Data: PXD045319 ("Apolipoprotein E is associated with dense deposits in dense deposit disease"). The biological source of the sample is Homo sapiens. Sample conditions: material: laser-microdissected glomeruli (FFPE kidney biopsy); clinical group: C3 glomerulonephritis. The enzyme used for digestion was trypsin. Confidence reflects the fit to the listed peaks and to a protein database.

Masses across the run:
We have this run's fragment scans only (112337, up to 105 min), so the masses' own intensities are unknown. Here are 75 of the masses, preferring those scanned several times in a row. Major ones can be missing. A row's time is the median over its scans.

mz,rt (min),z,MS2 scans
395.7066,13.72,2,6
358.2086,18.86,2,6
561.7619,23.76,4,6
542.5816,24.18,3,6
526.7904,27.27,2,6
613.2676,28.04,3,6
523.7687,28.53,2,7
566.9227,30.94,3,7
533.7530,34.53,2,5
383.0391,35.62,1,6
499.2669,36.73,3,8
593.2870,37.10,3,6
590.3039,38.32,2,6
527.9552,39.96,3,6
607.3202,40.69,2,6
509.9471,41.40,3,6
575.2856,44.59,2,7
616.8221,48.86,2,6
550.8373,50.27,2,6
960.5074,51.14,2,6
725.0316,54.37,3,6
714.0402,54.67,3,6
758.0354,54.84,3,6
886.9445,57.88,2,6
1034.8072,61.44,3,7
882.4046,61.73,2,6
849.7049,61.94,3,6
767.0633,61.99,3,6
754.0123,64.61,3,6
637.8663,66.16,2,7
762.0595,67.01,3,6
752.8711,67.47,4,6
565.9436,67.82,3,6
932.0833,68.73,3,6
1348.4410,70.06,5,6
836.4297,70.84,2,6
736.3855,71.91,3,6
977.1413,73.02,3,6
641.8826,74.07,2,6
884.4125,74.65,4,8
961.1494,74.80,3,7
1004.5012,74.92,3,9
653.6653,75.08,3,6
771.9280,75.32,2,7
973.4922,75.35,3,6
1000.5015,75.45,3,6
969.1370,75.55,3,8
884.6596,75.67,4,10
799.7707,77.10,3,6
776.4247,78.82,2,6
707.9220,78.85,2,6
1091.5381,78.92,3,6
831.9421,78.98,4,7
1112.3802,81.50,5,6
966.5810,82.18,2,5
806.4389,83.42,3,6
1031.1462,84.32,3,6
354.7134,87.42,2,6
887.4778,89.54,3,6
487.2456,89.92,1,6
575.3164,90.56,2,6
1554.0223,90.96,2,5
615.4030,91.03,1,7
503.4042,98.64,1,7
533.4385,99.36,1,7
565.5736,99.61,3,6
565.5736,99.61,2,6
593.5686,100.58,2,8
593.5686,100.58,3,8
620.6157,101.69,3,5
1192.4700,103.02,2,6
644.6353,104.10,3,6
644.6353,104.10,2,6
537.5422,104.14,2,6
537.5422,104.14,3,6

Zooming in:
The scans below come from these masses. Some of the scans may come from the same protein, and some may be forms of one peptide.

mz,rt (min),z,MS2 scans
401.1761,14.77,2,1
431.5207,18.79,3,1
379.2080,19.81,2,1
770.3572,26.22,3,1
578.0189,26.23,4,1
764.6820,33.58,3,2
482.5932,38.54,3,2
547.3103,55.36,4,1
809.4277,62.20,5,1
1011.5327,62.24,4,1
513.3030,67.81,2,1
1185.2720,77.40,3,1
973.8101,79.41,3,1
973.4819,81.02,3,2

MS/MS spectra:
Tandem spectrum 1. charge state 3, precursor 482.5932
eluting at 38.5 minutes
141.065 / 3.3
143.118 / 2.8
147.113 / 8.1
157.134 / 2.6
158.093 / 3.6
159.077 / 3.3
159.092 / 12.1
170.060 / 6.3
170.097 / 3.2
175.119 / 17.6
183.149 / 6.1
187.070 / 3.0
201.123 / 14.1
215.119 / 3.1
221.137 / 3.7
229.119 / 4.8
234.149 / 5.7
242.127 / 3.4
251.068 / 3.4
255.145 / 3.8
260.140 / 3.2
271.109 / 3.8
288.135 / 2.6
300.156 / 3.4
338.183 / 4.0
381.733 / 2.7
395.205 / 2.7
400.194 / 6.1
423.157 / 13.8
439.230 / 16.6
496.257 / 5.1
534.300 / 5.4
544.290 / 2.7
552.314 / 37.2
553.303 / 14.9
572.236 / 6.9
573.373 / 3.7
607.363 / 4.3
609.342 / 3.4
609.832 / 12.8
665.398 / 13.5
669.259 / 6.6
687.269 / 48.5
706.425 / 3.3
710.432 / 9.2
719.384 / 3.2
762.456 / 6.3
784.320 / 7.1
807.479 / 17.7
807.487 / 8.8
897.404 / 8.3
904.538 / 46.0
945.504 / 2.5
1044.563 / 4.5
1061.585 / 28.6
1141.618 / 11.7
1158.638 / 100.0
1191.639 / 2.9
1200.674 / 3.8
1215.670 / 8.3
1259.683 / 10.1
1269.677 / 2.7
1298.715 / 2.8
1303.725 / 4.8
Proposed peptide: WTPPRAQITGYR [0.99]
Marked peaks:
ion	m/z
y1-NH3	158.093
immonium W	159.092
y1	175.119
a2	260.140
b2	288.135
y2	338.183
y3	395.205
y4	496.257
y5	609.342
y6-H2O	719.384
y9-NH3	1044.563
y9	1061.585
y10-NH3	1141.618
y10	1158.638
y11	1259.683

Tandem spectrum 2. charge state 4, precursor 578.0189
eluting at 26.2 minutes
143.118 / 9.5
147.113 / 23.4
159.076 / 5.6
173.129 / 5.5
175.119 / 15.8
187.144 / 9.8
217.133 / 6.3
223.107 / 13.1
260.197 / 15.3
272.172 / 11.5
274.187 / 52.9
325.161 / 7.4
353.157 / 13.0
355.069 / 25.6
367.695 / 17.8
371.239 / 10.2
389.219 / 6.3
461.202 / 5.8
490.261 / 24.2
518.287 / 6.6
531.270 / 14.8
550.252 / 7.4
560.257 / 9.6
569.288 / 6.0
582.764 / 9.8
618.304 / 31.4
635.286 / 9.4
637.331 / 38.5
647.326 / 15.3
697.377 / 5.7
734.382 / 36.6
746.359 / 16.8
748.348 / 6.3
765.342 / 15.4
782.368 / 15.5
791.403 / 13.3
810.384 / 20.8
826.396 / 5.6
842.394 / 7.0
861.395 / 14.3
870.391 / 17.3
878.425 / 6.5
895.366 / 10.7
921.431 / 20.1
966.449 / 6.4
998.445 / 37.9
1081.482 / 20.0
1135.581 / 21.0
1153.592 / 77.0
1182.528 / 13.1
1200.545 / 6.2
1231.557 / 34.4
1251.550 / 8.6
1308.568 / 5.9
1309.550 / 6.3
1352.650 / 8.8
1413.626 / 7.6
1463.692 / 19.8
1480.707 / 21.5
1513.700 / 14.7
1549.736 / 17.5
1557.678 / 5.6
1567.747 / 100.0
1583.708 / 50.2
Proposed peptide: C(+57.02)ERHTSVQTTSSGSGPFTDVR [0.99]
Marked peaks:
ion	m/z
y1	175.119
y2	274.187
y6²⁺	367.695
y3	389.219
int. PFTD	461.202
y4	490.261
b9²⁺	550.252
b11-H2O²⁺	635.286
y5	637.331
y6	734.382
y7	791.403
a7	842.394
b7	870.391
b8	998.445
b9-H2O	1081.482
b10-H2O	1182.528
b10	1200.545
b13-H2O	1413.626
b15-H2O	1557.678

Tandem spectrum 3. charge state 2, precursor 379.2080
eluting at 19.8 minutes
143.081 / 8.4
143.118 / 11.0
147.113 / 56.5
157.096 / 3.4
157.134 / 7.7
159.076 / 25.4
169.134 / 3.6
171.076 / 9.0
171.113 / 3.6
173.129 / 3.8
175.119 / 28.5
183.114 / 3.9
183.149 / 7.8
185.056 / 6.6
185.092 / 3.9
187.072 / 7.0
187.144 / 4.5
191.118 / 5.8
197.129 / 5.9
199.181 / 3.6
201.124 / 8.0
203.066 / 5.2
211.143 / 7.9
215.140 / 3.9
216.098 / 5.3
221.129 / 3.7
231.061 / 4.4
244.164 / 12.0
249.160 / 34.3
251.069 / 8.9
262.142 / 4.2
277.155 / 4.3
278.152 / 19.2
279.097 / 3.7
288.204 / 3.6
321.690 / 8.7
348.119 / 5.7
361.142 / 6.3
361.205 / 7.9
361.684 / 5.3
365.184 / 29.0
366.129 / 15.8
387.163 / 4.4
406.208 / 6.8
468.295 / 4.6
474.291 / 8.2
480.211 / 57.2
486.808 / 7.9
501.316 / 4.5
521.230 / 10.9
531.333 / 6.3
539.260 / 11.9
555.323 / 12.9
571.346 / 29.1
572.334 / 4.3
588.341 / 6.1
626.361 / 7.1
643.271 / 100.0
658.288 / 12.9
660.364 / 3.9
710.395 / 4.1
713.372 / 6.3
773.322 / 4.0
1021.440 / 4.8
Proposed peptide: DAPIVN(+0.98)K [0.99]
Marked peaks:
ion	m/z
y1	147.113
a2	159.076
b2	187.072
y2	262.142
y6²⁺	321.690
y3	361.205
y4	474.291
y5	571.346

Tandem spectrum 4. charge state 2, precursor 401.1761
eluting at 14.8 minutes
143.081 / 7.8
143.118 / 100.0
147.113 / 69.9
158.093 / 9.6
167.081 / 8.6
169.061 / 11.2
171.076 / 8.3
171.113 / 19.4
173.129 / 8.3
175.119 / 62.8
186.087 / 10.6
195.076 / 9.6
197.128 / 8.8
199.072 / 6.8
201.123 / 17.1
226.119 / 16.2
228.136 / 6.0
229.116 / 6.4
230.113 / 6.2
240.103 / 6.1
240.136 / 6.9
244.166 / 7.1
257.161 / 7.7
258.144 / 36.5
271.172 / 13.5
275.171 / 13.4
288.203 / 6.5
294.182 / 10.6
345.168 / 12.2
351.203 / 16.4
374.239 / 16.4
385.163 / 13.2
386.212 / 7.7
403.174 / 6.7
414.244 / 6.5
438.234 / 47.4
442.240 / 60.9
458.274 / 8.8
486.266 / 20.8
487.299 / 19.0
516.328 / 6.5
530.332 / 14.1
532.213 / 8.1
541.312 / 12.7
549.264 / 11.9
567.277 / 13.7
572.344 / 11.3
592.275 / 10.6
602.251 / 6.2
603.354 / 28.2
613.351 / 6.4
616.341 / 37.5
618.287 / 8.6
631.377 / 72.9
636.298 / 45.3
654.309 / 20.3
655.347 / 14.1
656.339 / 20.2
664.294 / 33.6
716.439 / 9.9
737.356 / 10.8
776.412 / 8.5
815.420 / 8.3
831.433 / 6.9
Proposed peptide: M(+15.99)SESGFK [0.99]
Marked peaks:
ion	m/z
y1	147.113
b2-CH4SO	171.076
y2	294.182
y3	351.203
y4	438.234
y5-H2O	549.264
y5	567.277
y6-H2O	636.298
y6	654.309

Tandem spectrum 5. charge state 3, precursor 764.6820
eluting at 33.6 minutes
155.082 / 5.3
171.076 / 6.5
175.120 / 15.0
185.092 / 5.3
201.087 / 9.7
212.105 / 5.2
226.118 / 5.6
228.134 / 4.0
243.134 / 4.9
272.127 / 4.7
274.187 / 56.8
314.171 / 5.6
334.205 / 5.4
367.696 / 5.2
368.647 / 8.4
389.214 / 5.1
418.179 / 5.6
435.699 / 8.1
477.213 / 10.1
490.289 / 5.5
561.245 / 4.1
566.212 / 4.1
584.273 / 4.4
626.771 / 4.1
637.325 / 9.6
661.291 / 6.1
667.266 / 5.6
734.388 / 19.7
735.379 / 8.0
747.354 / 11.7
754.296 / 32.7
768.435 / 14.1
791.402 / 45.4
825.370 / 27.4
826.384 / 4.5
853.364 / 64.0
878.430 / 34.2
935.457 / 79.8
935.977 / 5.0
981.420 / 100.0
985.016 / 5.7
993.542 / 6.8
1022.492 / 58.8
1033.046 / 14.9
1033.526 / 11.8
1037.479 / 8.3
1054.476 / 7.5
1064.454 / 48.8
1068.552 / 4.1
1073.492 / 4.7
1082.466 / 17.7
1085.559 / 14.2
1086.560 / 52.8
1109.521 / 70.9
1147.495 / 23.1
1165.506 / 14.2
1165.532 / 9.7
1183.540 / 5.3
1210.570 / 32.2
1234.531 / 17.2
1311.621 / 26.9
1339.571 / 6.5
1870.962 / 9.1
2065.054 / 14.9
Relative to scan 2, this peptide measures about 17.02 Da lighter. The peaks in common include scan 2's y1, y2, y3, y5, y6, y6²⁺ and y7. Shifted by that mass: scan 2's b7 to 853.364, b8 to 981.420.
Proposed peptide: C(+39.99)ERHTSVQTTSSGSGPFTDVR [0.70]
Marked peaks:
ion	m/z
int. GP	155.082
y1	175.120
int. VQ	228.134
y2	274.187
y6²⁺	367.696
b6-H2O²⁺	368.647
y3	389.214
b7-H2O²⁺	418.179
b4	566.212
b11-H2O²⁺	626.771
y5	637.325
b5	667.266
y6	734.388
b6	754.296
y7	791.402
a7	825.370
b7	853.364
y8	878.430
y9	935.457
b8	981.420
y10	1022.492
a9	1054.476
b9-H2O	1064.454
b9	1082.466
y11	1109.521
b10-H2O	1165.506
y12	1210.570
y13	1311.621
b12-H2O	1339.571

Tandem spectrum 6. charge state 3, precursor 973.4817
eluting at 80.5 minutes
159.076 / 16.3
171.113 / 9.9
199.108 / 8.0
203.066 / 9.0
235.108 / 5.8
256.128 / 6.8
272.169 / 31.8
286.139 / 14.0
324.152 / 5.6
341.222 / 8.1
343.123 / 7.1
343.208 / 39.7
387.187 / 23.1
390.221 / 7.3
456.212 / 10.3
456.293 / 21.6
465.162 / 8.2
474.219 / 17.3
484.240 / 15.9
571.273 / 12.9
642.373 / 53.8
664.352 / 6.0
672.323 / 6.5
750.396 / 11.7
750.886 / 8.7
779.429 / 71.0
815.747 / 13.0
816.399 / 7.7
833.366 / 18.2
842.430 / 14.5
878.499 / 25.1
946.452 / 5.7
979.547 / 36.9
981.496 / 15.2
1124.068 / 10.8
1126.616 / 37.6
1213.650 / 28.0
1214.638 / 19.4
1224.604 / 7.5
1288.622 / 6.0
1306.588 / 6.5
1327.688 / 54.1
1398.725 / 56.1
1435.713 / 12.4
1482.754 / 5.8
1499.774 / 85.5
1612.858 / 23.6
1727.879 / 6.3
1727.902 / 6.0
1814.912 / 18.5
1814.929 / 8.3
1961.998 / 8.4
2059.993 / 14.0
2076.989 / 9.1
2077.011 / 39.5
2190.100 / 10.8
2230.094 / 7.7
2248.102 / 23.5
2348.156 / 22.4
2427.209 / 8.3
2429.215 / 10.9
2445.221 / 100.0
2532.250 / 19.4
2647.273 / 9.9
Proposed peptide: TGLDSPTGIDFSDITANSFTVHWIAPR [0.99]
Marked peaks:
ion	m/z
b2	159.076
int. GL	171.113
int. PT	199.108
int. DS	203.066
int. FS	235.108
int. PTG	256.128
y2	272.169
int. GLD	286.139
y3	343.208
b4	387.187
y6²⁺	390.221
b5-H2O	456.212
y4	456.293
int. DFSD	465.162
b5	474.219
int. PTGID	484.240
b6	571.273
y5	642.373
y11²⁺	664.352
b7	672.323
y13²⁺	750.396
y6	779.429
b9	842.430
y7	878.499
y8	979.547
y17²⁺	981.496
y20²⁺	1124.068
y9	1126.616
y10	1213.650
b24²⁺	1288.622
b13	1306.588
y11	1327.688
y12	1398.725
y13-NH3	1482.754
y13	1499.774
y14	1612.858
y15	1727.879
y16	1814.912
y17	1961.998
y18-NH3	2059.993
y18	2077.011
y19	2190.100
y20-NH3	2230.094
y21	2348.156
y22-H2O	2427.209
y22	2445.221
y23	2532.250
b25	2647.273

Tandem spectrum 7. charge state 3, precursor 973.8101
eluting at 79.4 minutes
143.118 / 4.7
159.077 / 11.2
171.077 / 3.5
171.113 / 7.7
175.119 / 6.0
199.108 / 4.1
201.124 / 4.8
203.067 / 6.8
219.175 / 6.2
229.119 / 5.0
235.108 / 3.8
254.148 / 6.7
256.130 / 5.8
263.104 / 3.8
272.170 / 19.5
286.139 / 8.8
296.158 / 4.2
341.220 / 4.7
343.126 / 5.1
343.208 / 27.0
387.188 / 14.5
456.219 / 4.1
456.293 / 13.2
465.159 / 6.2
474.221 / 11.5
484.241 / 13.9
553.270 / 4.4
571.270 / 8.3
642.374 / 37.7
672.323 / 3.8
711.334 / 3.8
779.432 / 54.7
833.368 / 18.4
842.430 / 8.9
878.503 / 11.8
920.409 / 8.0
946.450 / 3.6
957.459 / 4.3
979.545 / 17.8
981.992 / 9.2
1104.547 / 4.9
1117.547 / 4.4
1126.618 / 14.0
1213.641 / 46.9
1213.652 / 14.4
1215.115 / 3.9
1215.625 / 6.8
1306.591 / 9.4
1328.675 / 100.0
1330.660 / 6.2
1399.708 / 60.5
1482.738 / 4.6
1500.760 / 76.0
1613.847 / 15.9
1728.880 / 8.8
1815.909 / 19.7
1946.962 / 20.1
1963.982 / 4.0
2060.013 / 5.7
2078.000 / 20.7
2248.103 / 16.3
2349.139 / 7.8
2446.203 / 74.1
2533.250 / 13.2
Relative to scan 6, the neutral mass is about 0.99 Da heavier. Shared peaks include that scan's y3, y4, y5, y6, y7, y8, y9 and y10. Moved by the same mass: that scan's y11 to 1328.675, y12 to 1399.708, y13 to 1500.760, y14 to 1613.847, y15 to 1728.880.
Proposed peptide: TGLDSPTGIDFSDITAN(+0.98)SFTVHWIAPR [0.99]
Marked peaks:
ion	m/z
int. GL-CO	143.118
b2	159.077
int. GL	171.113
y1	175.119
int. PT	199.108
int. TV	201.124
int. DS	203.067
int. LD	229.119
int. FS	235.108
b3-H2O	254.148
int. PTG	256.130
int. DF	263.104
y2	272.170
int. GLD	286.139
y3	343.208
b4	387.188
y4	456.293
b5	474.221
int. PTGID	484.241
b6-H2O	553.270
b6	571.270
y5	642.374
b7	672.323
b8-H2O	711.334
y6	779.432
b9	842.430
y7	878.503
b10	957.459
y8	979.545
y17²⁺	981.992
y9	1126.618
y10	1213.652
b13	1306.591
y11	1328.675
y12	1399.708
y13-H2O	1482.738
y13	1500.760
y14	1613.847
y15	1728.880
y16	1815.909
y18-H2O	2060.013
y18	2078.000
y20	2248.103
y21	2349.139
y22	2446.203
y23	2533.250

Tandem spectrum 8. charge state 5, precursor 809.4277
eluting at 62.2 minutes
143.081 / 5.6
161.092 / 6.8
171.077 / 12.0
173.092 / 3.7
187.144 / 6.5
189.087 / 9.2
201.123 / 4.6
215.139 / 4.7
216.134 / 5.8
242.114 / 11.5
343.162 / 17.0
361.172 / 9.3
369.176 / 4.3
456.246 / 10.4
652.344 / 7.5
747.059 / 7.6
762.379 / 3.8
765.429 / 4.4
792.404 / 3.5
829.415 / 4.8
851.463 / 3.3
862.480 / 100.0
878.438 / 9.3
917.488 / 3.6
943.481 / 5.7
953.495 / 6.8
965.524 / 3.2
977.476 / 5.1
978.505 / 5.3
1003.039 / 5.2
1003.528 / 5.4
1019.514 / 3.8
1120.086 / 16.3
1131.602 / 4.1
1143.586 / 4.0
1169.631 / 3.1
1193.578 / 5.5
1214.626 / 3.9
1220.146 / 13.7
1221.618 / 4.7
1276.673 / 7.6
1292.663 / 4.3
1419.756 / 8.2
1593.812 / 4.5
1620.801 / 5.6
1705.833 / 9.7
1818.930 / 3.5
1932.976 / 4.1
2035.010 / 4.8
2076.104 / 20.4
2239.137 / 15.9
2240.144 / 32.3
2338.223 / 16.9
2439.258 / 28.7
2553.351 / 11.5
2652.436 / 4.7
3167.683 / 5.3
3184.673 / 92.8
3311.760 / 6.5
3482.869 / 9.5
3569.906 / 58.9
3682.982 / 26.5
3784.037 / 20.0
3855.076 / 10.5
Proposed peptide: STATISGLKPGVDYTITVYAVTGRGDSPASSKPISINYR [0.90]
Marked peaks:
ion	m/z
a2	161.092
b2-H2O	171.077
int. TA	173.092
int. TI-CO	187.144
b2	189.087
int. IS	201.123
int. TI	215.139
int. SK	216.134
b3-H2O	242.114
b4-H2O	343.162
b4	361.172
b5-H2O	456.246
y5	652.344
y21³⁺	747.059
y6	765.429
y24³⁺	851.463
y7	862.480
y18²⁺	953.495
y19²⁺	1003.039
b22²⁺	1120.086
y22²⁺	1169.631
y23²⁺	1220.146
y24²⁺	1276.673
y13	1419.756
y20	2076.104
y21	2239.137
y21 M+1	2240.144
y22	2338.223
y23	2439.258
y30-NH3	3167.683
y30	3184.673
y33	3482.869
y34	3569.906
y35	3682.982
y36	3784.037
y37	3855.076

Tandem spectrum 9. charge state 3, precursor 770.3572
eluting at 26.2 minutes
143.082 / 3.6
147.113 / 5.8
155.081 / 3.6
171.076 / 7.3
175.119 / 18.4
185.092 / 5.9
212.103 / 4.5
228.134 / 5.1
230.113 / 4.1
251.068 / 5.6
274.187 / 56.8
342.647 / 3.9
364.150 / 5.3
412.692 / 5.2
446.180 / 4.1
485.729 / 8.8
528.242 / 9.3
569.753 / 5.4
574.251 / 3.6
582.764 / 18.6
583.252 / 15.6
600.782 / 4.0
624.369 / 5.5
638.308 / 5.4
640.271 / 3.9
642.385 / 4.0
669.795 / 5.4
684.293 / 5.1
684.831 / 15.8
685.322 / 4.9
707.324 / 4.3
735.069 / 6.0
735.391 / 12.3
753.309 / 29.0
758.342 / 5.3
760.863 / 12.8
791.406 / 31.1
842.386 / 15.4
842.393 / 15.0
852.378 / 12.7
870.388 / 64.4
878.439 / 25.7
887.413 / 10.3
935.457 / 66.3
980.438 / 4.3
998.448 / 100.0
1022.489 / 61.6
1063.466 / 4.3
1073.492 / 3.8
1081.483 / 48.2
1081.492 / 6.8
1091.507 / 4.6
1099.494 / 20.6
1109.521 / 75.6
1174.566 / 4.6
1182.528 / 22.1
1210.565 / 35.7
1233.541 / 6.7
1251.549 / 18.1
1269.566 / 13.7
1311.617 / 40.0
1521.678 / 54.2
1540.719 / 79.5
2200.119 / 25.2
The same neutral mass as scan 2, at another charge and at about the same time. Shared peaks include scan 2's b7, b8, y1, y2 and y7.
Proposed peptide: C(+57.02)ERHTSVQTTSSGSGPFTDVR [0.98]
Marked peaks:
ion	m/z
int. GP	155.081
y1	175.119
int. QT-H2O	212.103
int. VQ	228.134
int. QT	230.113
y2	274.187
b5²⁺	342.647
int. FTD	364.150
b3	446.180
b5	684.293
b6-H2O	753.309
y15-H2O²⁺	760.863
y7	791.406
a7	842.393
b7-H2O	852.378
b7	870.388
y8	878.439
y9	935.457
b8-H2O	980.438
b8	998.448
y10	1022.489
b9-H2O	1081.483
y11-H2O	1091.507
b9	1099.494
y11	1109.521
b10-H2O	1182.528
y12	1210.565
b11-H2O	1269.566
y13	1311.617

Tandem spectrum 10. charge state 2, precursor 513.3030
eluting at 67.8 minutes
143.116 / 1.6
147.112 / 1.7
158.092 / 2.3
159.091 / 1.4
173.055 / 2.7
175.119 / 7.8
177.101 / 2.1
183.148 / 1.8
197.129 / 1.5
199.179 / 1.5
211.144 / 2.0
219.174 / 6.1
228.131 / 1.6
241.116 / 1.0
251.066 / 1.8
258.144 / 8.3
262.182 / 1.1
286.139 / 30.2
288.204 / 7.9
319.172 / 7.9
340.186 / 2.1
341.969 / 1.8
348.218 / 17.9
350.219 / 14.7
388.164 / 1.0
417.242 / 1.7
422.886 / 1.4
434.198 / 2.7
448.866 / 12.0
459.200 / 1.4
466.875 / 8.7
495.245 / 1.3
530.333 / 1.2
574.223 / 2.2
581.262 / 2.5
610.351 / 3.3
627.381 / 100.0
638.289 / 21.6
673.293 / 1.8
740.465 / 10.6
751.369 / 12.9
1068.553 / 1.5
Proposed peptide: DGLIPLEIR [0.99]
Marked peaks:
ion	m/z
y1-NH3	158.092
b2	173.055
y1	175.119
int. IP-CO	183.148
int. IP	211.144
a3	258.144
b3	286.139
y2	288.204
int. PLE	340.186
y3	417.242
y4	530.333
y5-NH3	610.351
y5	627.381
y6	740.465

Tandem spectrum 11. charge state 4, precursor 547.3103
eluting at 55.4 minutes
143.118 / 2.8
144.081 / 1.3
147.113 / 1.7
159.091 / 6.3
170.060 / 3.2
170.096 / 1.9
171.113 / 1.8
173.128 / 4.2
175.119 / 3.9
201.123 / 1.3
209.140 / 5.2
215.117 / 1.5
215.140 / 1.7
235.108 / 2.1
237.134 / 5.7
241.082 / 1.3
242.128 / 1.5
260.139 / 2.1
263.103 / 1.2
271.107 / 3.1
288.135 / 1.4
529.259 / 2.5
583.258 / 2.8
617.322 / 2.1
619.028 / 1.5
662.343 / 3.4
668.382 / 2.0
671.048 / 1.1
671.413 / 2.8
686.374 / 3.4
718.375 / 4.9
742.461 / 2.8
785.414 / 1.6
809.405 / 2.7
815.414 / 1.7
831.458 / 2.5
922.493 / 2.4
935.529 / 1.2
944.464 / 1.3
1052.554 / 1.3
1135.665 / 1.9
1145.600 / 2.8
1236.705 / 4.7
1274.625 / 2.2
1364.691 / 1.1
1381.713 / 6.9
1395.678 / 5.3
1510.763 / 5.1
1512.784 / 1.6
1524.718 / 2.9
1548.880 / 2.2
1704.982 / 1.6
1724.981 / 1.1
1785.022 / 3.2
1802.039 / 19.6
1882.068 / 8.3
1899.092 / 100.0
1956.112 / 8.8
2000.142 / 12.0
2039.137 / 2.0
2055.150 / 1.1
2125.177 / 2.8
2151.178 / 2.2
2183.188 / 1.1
Relative to scan 1, the neutral mass is about 740.45 Da heavier. Shared peaks include scan 1's b2 and y1. Moved by the same mass: scan 1's y3 to 1135.665 (y10 here), y4 to 1236.705 (y11 here), y9 to 1802.039 (y16 here), y10 to 1899.092 (y17 here), y11 to 2000.142 (y18 here).
Proposed peptide: WTPPRAQITGYRLTVGLTR [0.90]
Marked peaks:
ion	m/z
int. GL-CO	143.118
immonium W	159.091
int. GL	171.113
int. TV-CO	173.128
y1	175.119
int. TV	201.123
int. IT	215.140
a2	260.139
b2	288.135
y10	1135.665
y11	1236.705
y14	1548.880
y15	1704.982
y16-NH3	1785.022
y16	1802.039
y17-NH3	1882.068
y17	1899.092
y18	2000.142

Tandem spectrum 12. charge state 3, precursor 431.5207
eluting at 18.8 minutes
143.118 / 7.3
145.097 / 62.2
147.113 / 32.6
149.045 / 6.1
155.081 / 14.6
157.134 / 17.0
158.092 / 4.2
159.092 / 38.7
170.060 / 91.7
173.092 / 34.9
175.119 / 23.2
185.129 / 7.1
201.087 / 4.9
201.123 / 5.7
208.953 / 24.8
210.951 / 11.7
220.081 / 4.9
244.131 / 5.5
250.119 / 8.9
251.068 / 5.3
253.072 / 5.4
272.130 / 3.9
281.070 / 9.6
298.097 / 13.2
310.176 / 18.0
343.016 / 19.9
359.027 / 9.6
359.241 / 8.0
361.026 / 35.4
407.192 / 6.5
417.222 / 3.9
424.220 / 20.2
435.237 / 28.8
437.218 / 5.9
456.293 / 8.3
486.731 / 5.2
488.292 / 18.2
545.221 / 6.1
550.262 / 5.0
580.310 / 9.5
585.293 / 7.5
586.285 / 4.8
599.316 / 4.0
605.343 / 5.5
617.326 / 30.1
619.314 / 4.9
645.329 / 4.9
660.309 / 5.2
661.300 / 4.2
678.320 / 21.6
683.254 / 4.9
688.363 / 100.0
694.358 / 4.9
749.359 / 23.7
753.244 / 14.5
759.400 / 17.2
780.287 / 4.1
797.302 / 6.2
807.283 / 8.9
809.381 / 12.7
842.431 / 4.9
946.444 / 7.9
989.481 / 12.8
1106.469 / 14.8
Proposed peptide: WC(+57.02)HDNGVNYK [0.99]
Marked peaks:
ion	m/z
y1	147.113
immonium W	159.092
y2	310.176
y3-NH3	407.192
y3	424.220
y9-NH3²⁺	545.221
y5	580.310
y6	694.358
b6-NH3	753.244
y7	809.381
y8	946.444
y9	1106.469
Probable second peptide in the scan: TAAEEALR, charge 2, m/z 430.73; its peaks: b2 173.092, y1 175.119, b3 244.131, y3 359.241, y5 617.326, y6 688.363, y7 759.400

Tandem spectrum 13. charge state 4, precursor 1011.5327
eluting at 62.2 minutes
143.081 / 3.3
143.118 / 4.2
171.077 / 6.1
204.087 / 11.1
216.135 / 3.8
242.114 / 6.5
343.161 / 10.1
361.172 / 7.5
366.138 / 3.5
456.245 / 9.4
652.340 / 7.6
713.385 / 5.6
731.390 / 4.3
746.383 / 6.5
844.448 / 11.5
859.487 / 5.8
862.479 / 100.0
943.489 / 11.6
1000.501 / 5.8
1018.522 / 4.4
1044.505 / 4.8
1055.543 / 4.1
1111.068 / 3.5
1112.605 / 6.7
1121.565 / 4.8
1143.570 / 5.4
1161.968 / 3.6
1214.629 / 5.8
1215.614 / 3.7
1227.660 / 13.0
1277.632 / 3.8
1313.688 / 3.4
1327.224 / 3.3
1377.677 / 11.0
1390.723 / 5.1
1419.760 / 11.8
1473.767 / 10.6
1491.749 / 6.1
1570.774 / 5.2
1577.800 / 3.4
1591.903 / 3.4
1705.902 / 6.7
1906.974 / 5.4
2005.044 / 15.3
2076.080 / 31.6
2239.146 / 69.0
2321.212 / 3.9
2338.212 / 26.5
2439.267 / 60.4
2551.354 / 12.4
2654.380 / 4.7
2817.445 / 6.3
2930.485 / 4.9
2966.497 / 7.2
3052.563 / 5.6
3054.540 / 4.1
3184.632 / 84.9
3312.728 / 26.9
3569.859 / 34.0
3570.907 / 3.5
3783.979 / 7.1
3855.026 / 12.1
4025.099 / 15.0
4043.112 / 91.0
Same neutral mass as scan 8, in a different charge state and at about the same time. Shared peaks include that scan's y13, y20, y22, y23, y30, y34, y36 and y37.
Proposed peptide: STATISGLKPGVDYTITVYAVTGRGDSPASSKPISINYR [0.99]
Marked peaks:
ion	m/z
b2-H2O	171.077
int. SK	216.135
b3-H2O	242.114
b4-H2O	343.161
b4	361.172
b5-H2O	456.245
y5	652.340
b8-H2O	713.385
b8	731.390
b15²⁺	746.383
b17-H2O²⁺	844.448
b9	859.487
y7	862.479
b31³⁺	1018.522
y21-H2O²⁺	1111.068
b13	1227.660
b14	1390.723
y13	1419.760
b15-H2O	1473.767
b15	1491.749
b17	1705.902
y19	2005.044
y20	2076.080
y22-NH3	2321.212
y22	2338.212
y23	2439.267
b30	2966.497
y30	3184.632
y31	3312.728
y34	3569.859
y36	3783.979
y37	3855.026
prec	4043.112

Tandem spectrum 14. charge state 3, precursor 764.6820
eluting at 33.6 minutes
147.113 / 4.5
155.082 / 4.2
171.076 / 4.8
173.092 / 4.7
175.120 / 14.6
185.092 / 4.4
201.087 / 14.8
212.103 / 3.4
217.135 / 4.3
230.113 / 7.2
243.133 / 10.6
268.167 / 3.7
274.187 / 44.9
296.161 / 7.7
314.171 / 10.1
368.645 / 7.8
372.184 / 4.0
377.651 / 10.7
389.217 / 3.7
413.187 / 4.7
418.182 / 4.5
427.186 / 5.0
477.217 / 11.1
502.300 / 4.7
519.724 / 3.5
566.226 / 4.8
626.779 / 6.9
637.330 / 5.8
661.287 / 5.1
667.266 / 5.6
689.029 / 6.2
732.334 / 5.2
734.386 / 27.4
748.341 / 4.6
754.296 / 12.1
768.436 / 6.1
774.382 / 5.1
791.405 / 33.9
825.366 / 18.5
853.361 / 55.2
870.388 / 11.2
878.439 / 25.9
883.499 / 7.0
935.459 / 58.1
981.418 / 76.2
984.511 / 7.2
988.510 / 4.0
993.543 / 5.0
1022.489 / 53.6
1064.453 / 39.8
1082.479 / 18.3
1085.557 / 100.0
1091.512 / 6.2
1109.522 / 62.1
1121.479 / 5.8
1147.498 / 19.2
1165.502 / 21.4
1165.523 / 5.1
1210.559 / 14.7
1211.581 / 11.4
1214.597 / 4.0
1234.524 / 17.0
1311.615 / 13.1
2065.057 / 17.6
Compared with scan 2, this peptide measures about 17.02 Da lighter. Shared peaks include that scan's y1, y2, y3, y5, y6 and y7. Moved by the same mass: scan 2's b7 to 853.361, b8 to 981.418.
Proposed peptide: C(+39.99)ERHTSVQTTSSGSGPFTDVR [0.70]
Marked peaks:
ion	m/z
int. GP	155.082
y1	175.120
int. QT-H2O	212.103
int. QT	230.113
y2	274.187
b6-H2O²⁺	368.645
y3-NH3	372.184
b6²⁺	377.651
y3	389.217
b7-H2O²⁺	418.182
b7²⁺	427.186
b11-H2O²⁺	626.779
y5	637.330
b5	667.266
y6	734.386
b6	754.296
y7-NH3	774.382
y7	791.405
a7	825.366
b7	853.361
y8	878.439
y9	935.459
b8	981.418
y10	1022.489
b9-H2O	1064.453
b9	1082.479
y11-H2O	1091.512
y11	1109.522
b10-H2O	1165.502
y12	1210.559
y13	1311.615

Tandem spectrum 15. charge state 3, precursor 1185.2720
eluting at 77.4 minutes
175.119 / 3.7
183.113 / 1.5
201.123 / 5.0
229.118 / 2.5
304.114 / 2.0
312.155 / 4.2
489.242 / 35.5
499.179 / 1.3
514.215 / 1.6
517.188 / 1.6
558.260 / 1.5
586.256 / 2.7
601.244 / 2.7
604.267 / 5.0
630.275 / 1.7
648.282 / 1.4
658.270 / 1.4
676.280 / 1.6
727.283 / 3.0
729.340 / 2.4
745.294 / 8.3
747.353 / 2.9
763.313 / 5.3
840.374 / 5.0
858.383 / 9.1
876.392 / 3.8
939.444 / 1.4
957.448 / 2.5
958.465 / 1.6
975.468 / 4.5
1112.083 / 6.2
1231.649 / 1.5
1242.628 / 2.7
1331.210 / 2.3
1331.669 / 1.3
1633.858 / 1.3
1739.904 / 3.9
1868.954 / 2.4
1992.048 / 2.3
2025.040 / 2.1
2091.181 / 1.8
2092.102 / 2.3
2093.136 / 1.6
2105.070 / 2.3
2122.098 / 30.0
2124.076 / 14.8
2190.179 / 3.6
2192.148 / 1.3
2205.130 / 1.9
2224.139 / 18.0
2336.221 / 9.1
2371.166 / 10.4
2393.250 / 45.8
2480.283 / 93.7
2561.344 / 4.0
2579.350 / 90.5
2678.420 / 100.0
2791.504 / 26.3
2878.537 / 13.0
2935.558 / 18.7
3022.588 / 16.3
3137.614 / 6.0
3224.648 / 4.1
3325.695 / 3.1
Proposed peptide: EVTSDSGSIVVSGLTPGVEYVYTIQVLRDGQER [0.99]
Marked peaks:
ion	m/z
y1	175.119
a2	201.123
b2	229.118
int. TSD	304.114
b3-H2O	312.155
y4	489.242
b5-H2O	514.215
y5-H2O	586.256
b6-H2O	601.244
y5	604.267
a7	648.282
b7-H2O	658.270
b7	676.280
b8-H2O	745.294
b8	763.313
b9-H2O	858.383
b9	876.392
b10-H2O	957.448
b10	975.468
y19²⁺	1112.083
y22-H2O²⁺	1231.649
y24-NH3²⁺	1331.210
b14	1331.669
y14	1739.904
y15	1868.954
y17	2025.040
y18-NH3	2105.070
y18	2122.098
y19-H2O	2205.130
y20	2336.221
y21	2393.250
y22	2480.283
y23-H2O	2561.344
y23	2579.350
y24	2678.420
y25	2791.504
y26	2878.537
y27	2935.558
y28	3022.588
y29	3137.614
y30	3224.648
y31	3325.695

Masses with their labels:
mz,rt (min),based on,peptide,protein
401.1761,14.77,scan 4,M(+15.99)SESGFK,FN1
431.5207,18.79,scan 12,WC(+57.02)HDNGVNYK,FN1
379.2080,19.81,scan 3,DAPIVN(+0.98)K,FN1
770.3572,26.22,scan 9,C(+57.02)ERHTSVQTTSSGSGPFTDVR,FN1
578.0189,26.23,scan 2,C(+57.02)ERHTSVQTTSSGSGPFTDVR,FN1
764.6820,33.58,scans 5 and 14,C(+39.99)ERHTSVQTTSSGSGPFTDVR (uncertain),"FN1, if the peptide is right"
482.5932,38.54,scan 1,WTPPRAQITGYR,FN1
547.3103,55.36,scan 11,WTPPRAQITGYRLTVGLTR,FN1
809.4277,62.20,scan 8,STATISGLKPGVDYTITVYAVTGRGDSPASSKPISINYR,FN1
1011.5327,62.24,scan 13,STATISGLKPGVDYTITVYAVTGRGDSPASSKPISINYR,FN1
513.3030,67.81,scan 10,DGLIPLEIR,SELENBP1
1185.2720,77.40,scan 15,EVTSDSGSIVVSGLTPGVEYVYTIQVLRDGQER,FN1
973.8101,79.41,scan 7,TGLDSPTGIDFSDITAN(+0.98)SFTVHWIAPR,FN1
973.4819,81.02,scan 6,TGLDSPTGIDFSDITANSFTVHWIAPR,FN1

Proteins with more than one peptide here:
- Scans 1, 2, 3, 4, 6, 7, 8, 9, 11, 12, 13 and 15: 9 peptides of Fibronectin (FN1, P02751). These scans cover residues 270-290, 1017-1035, 1130-1169, 1447-1473, 1592-1630, 2315-2321 and 2341-2350 of its 2477 residues. Scans 5 and 14 may belong here too.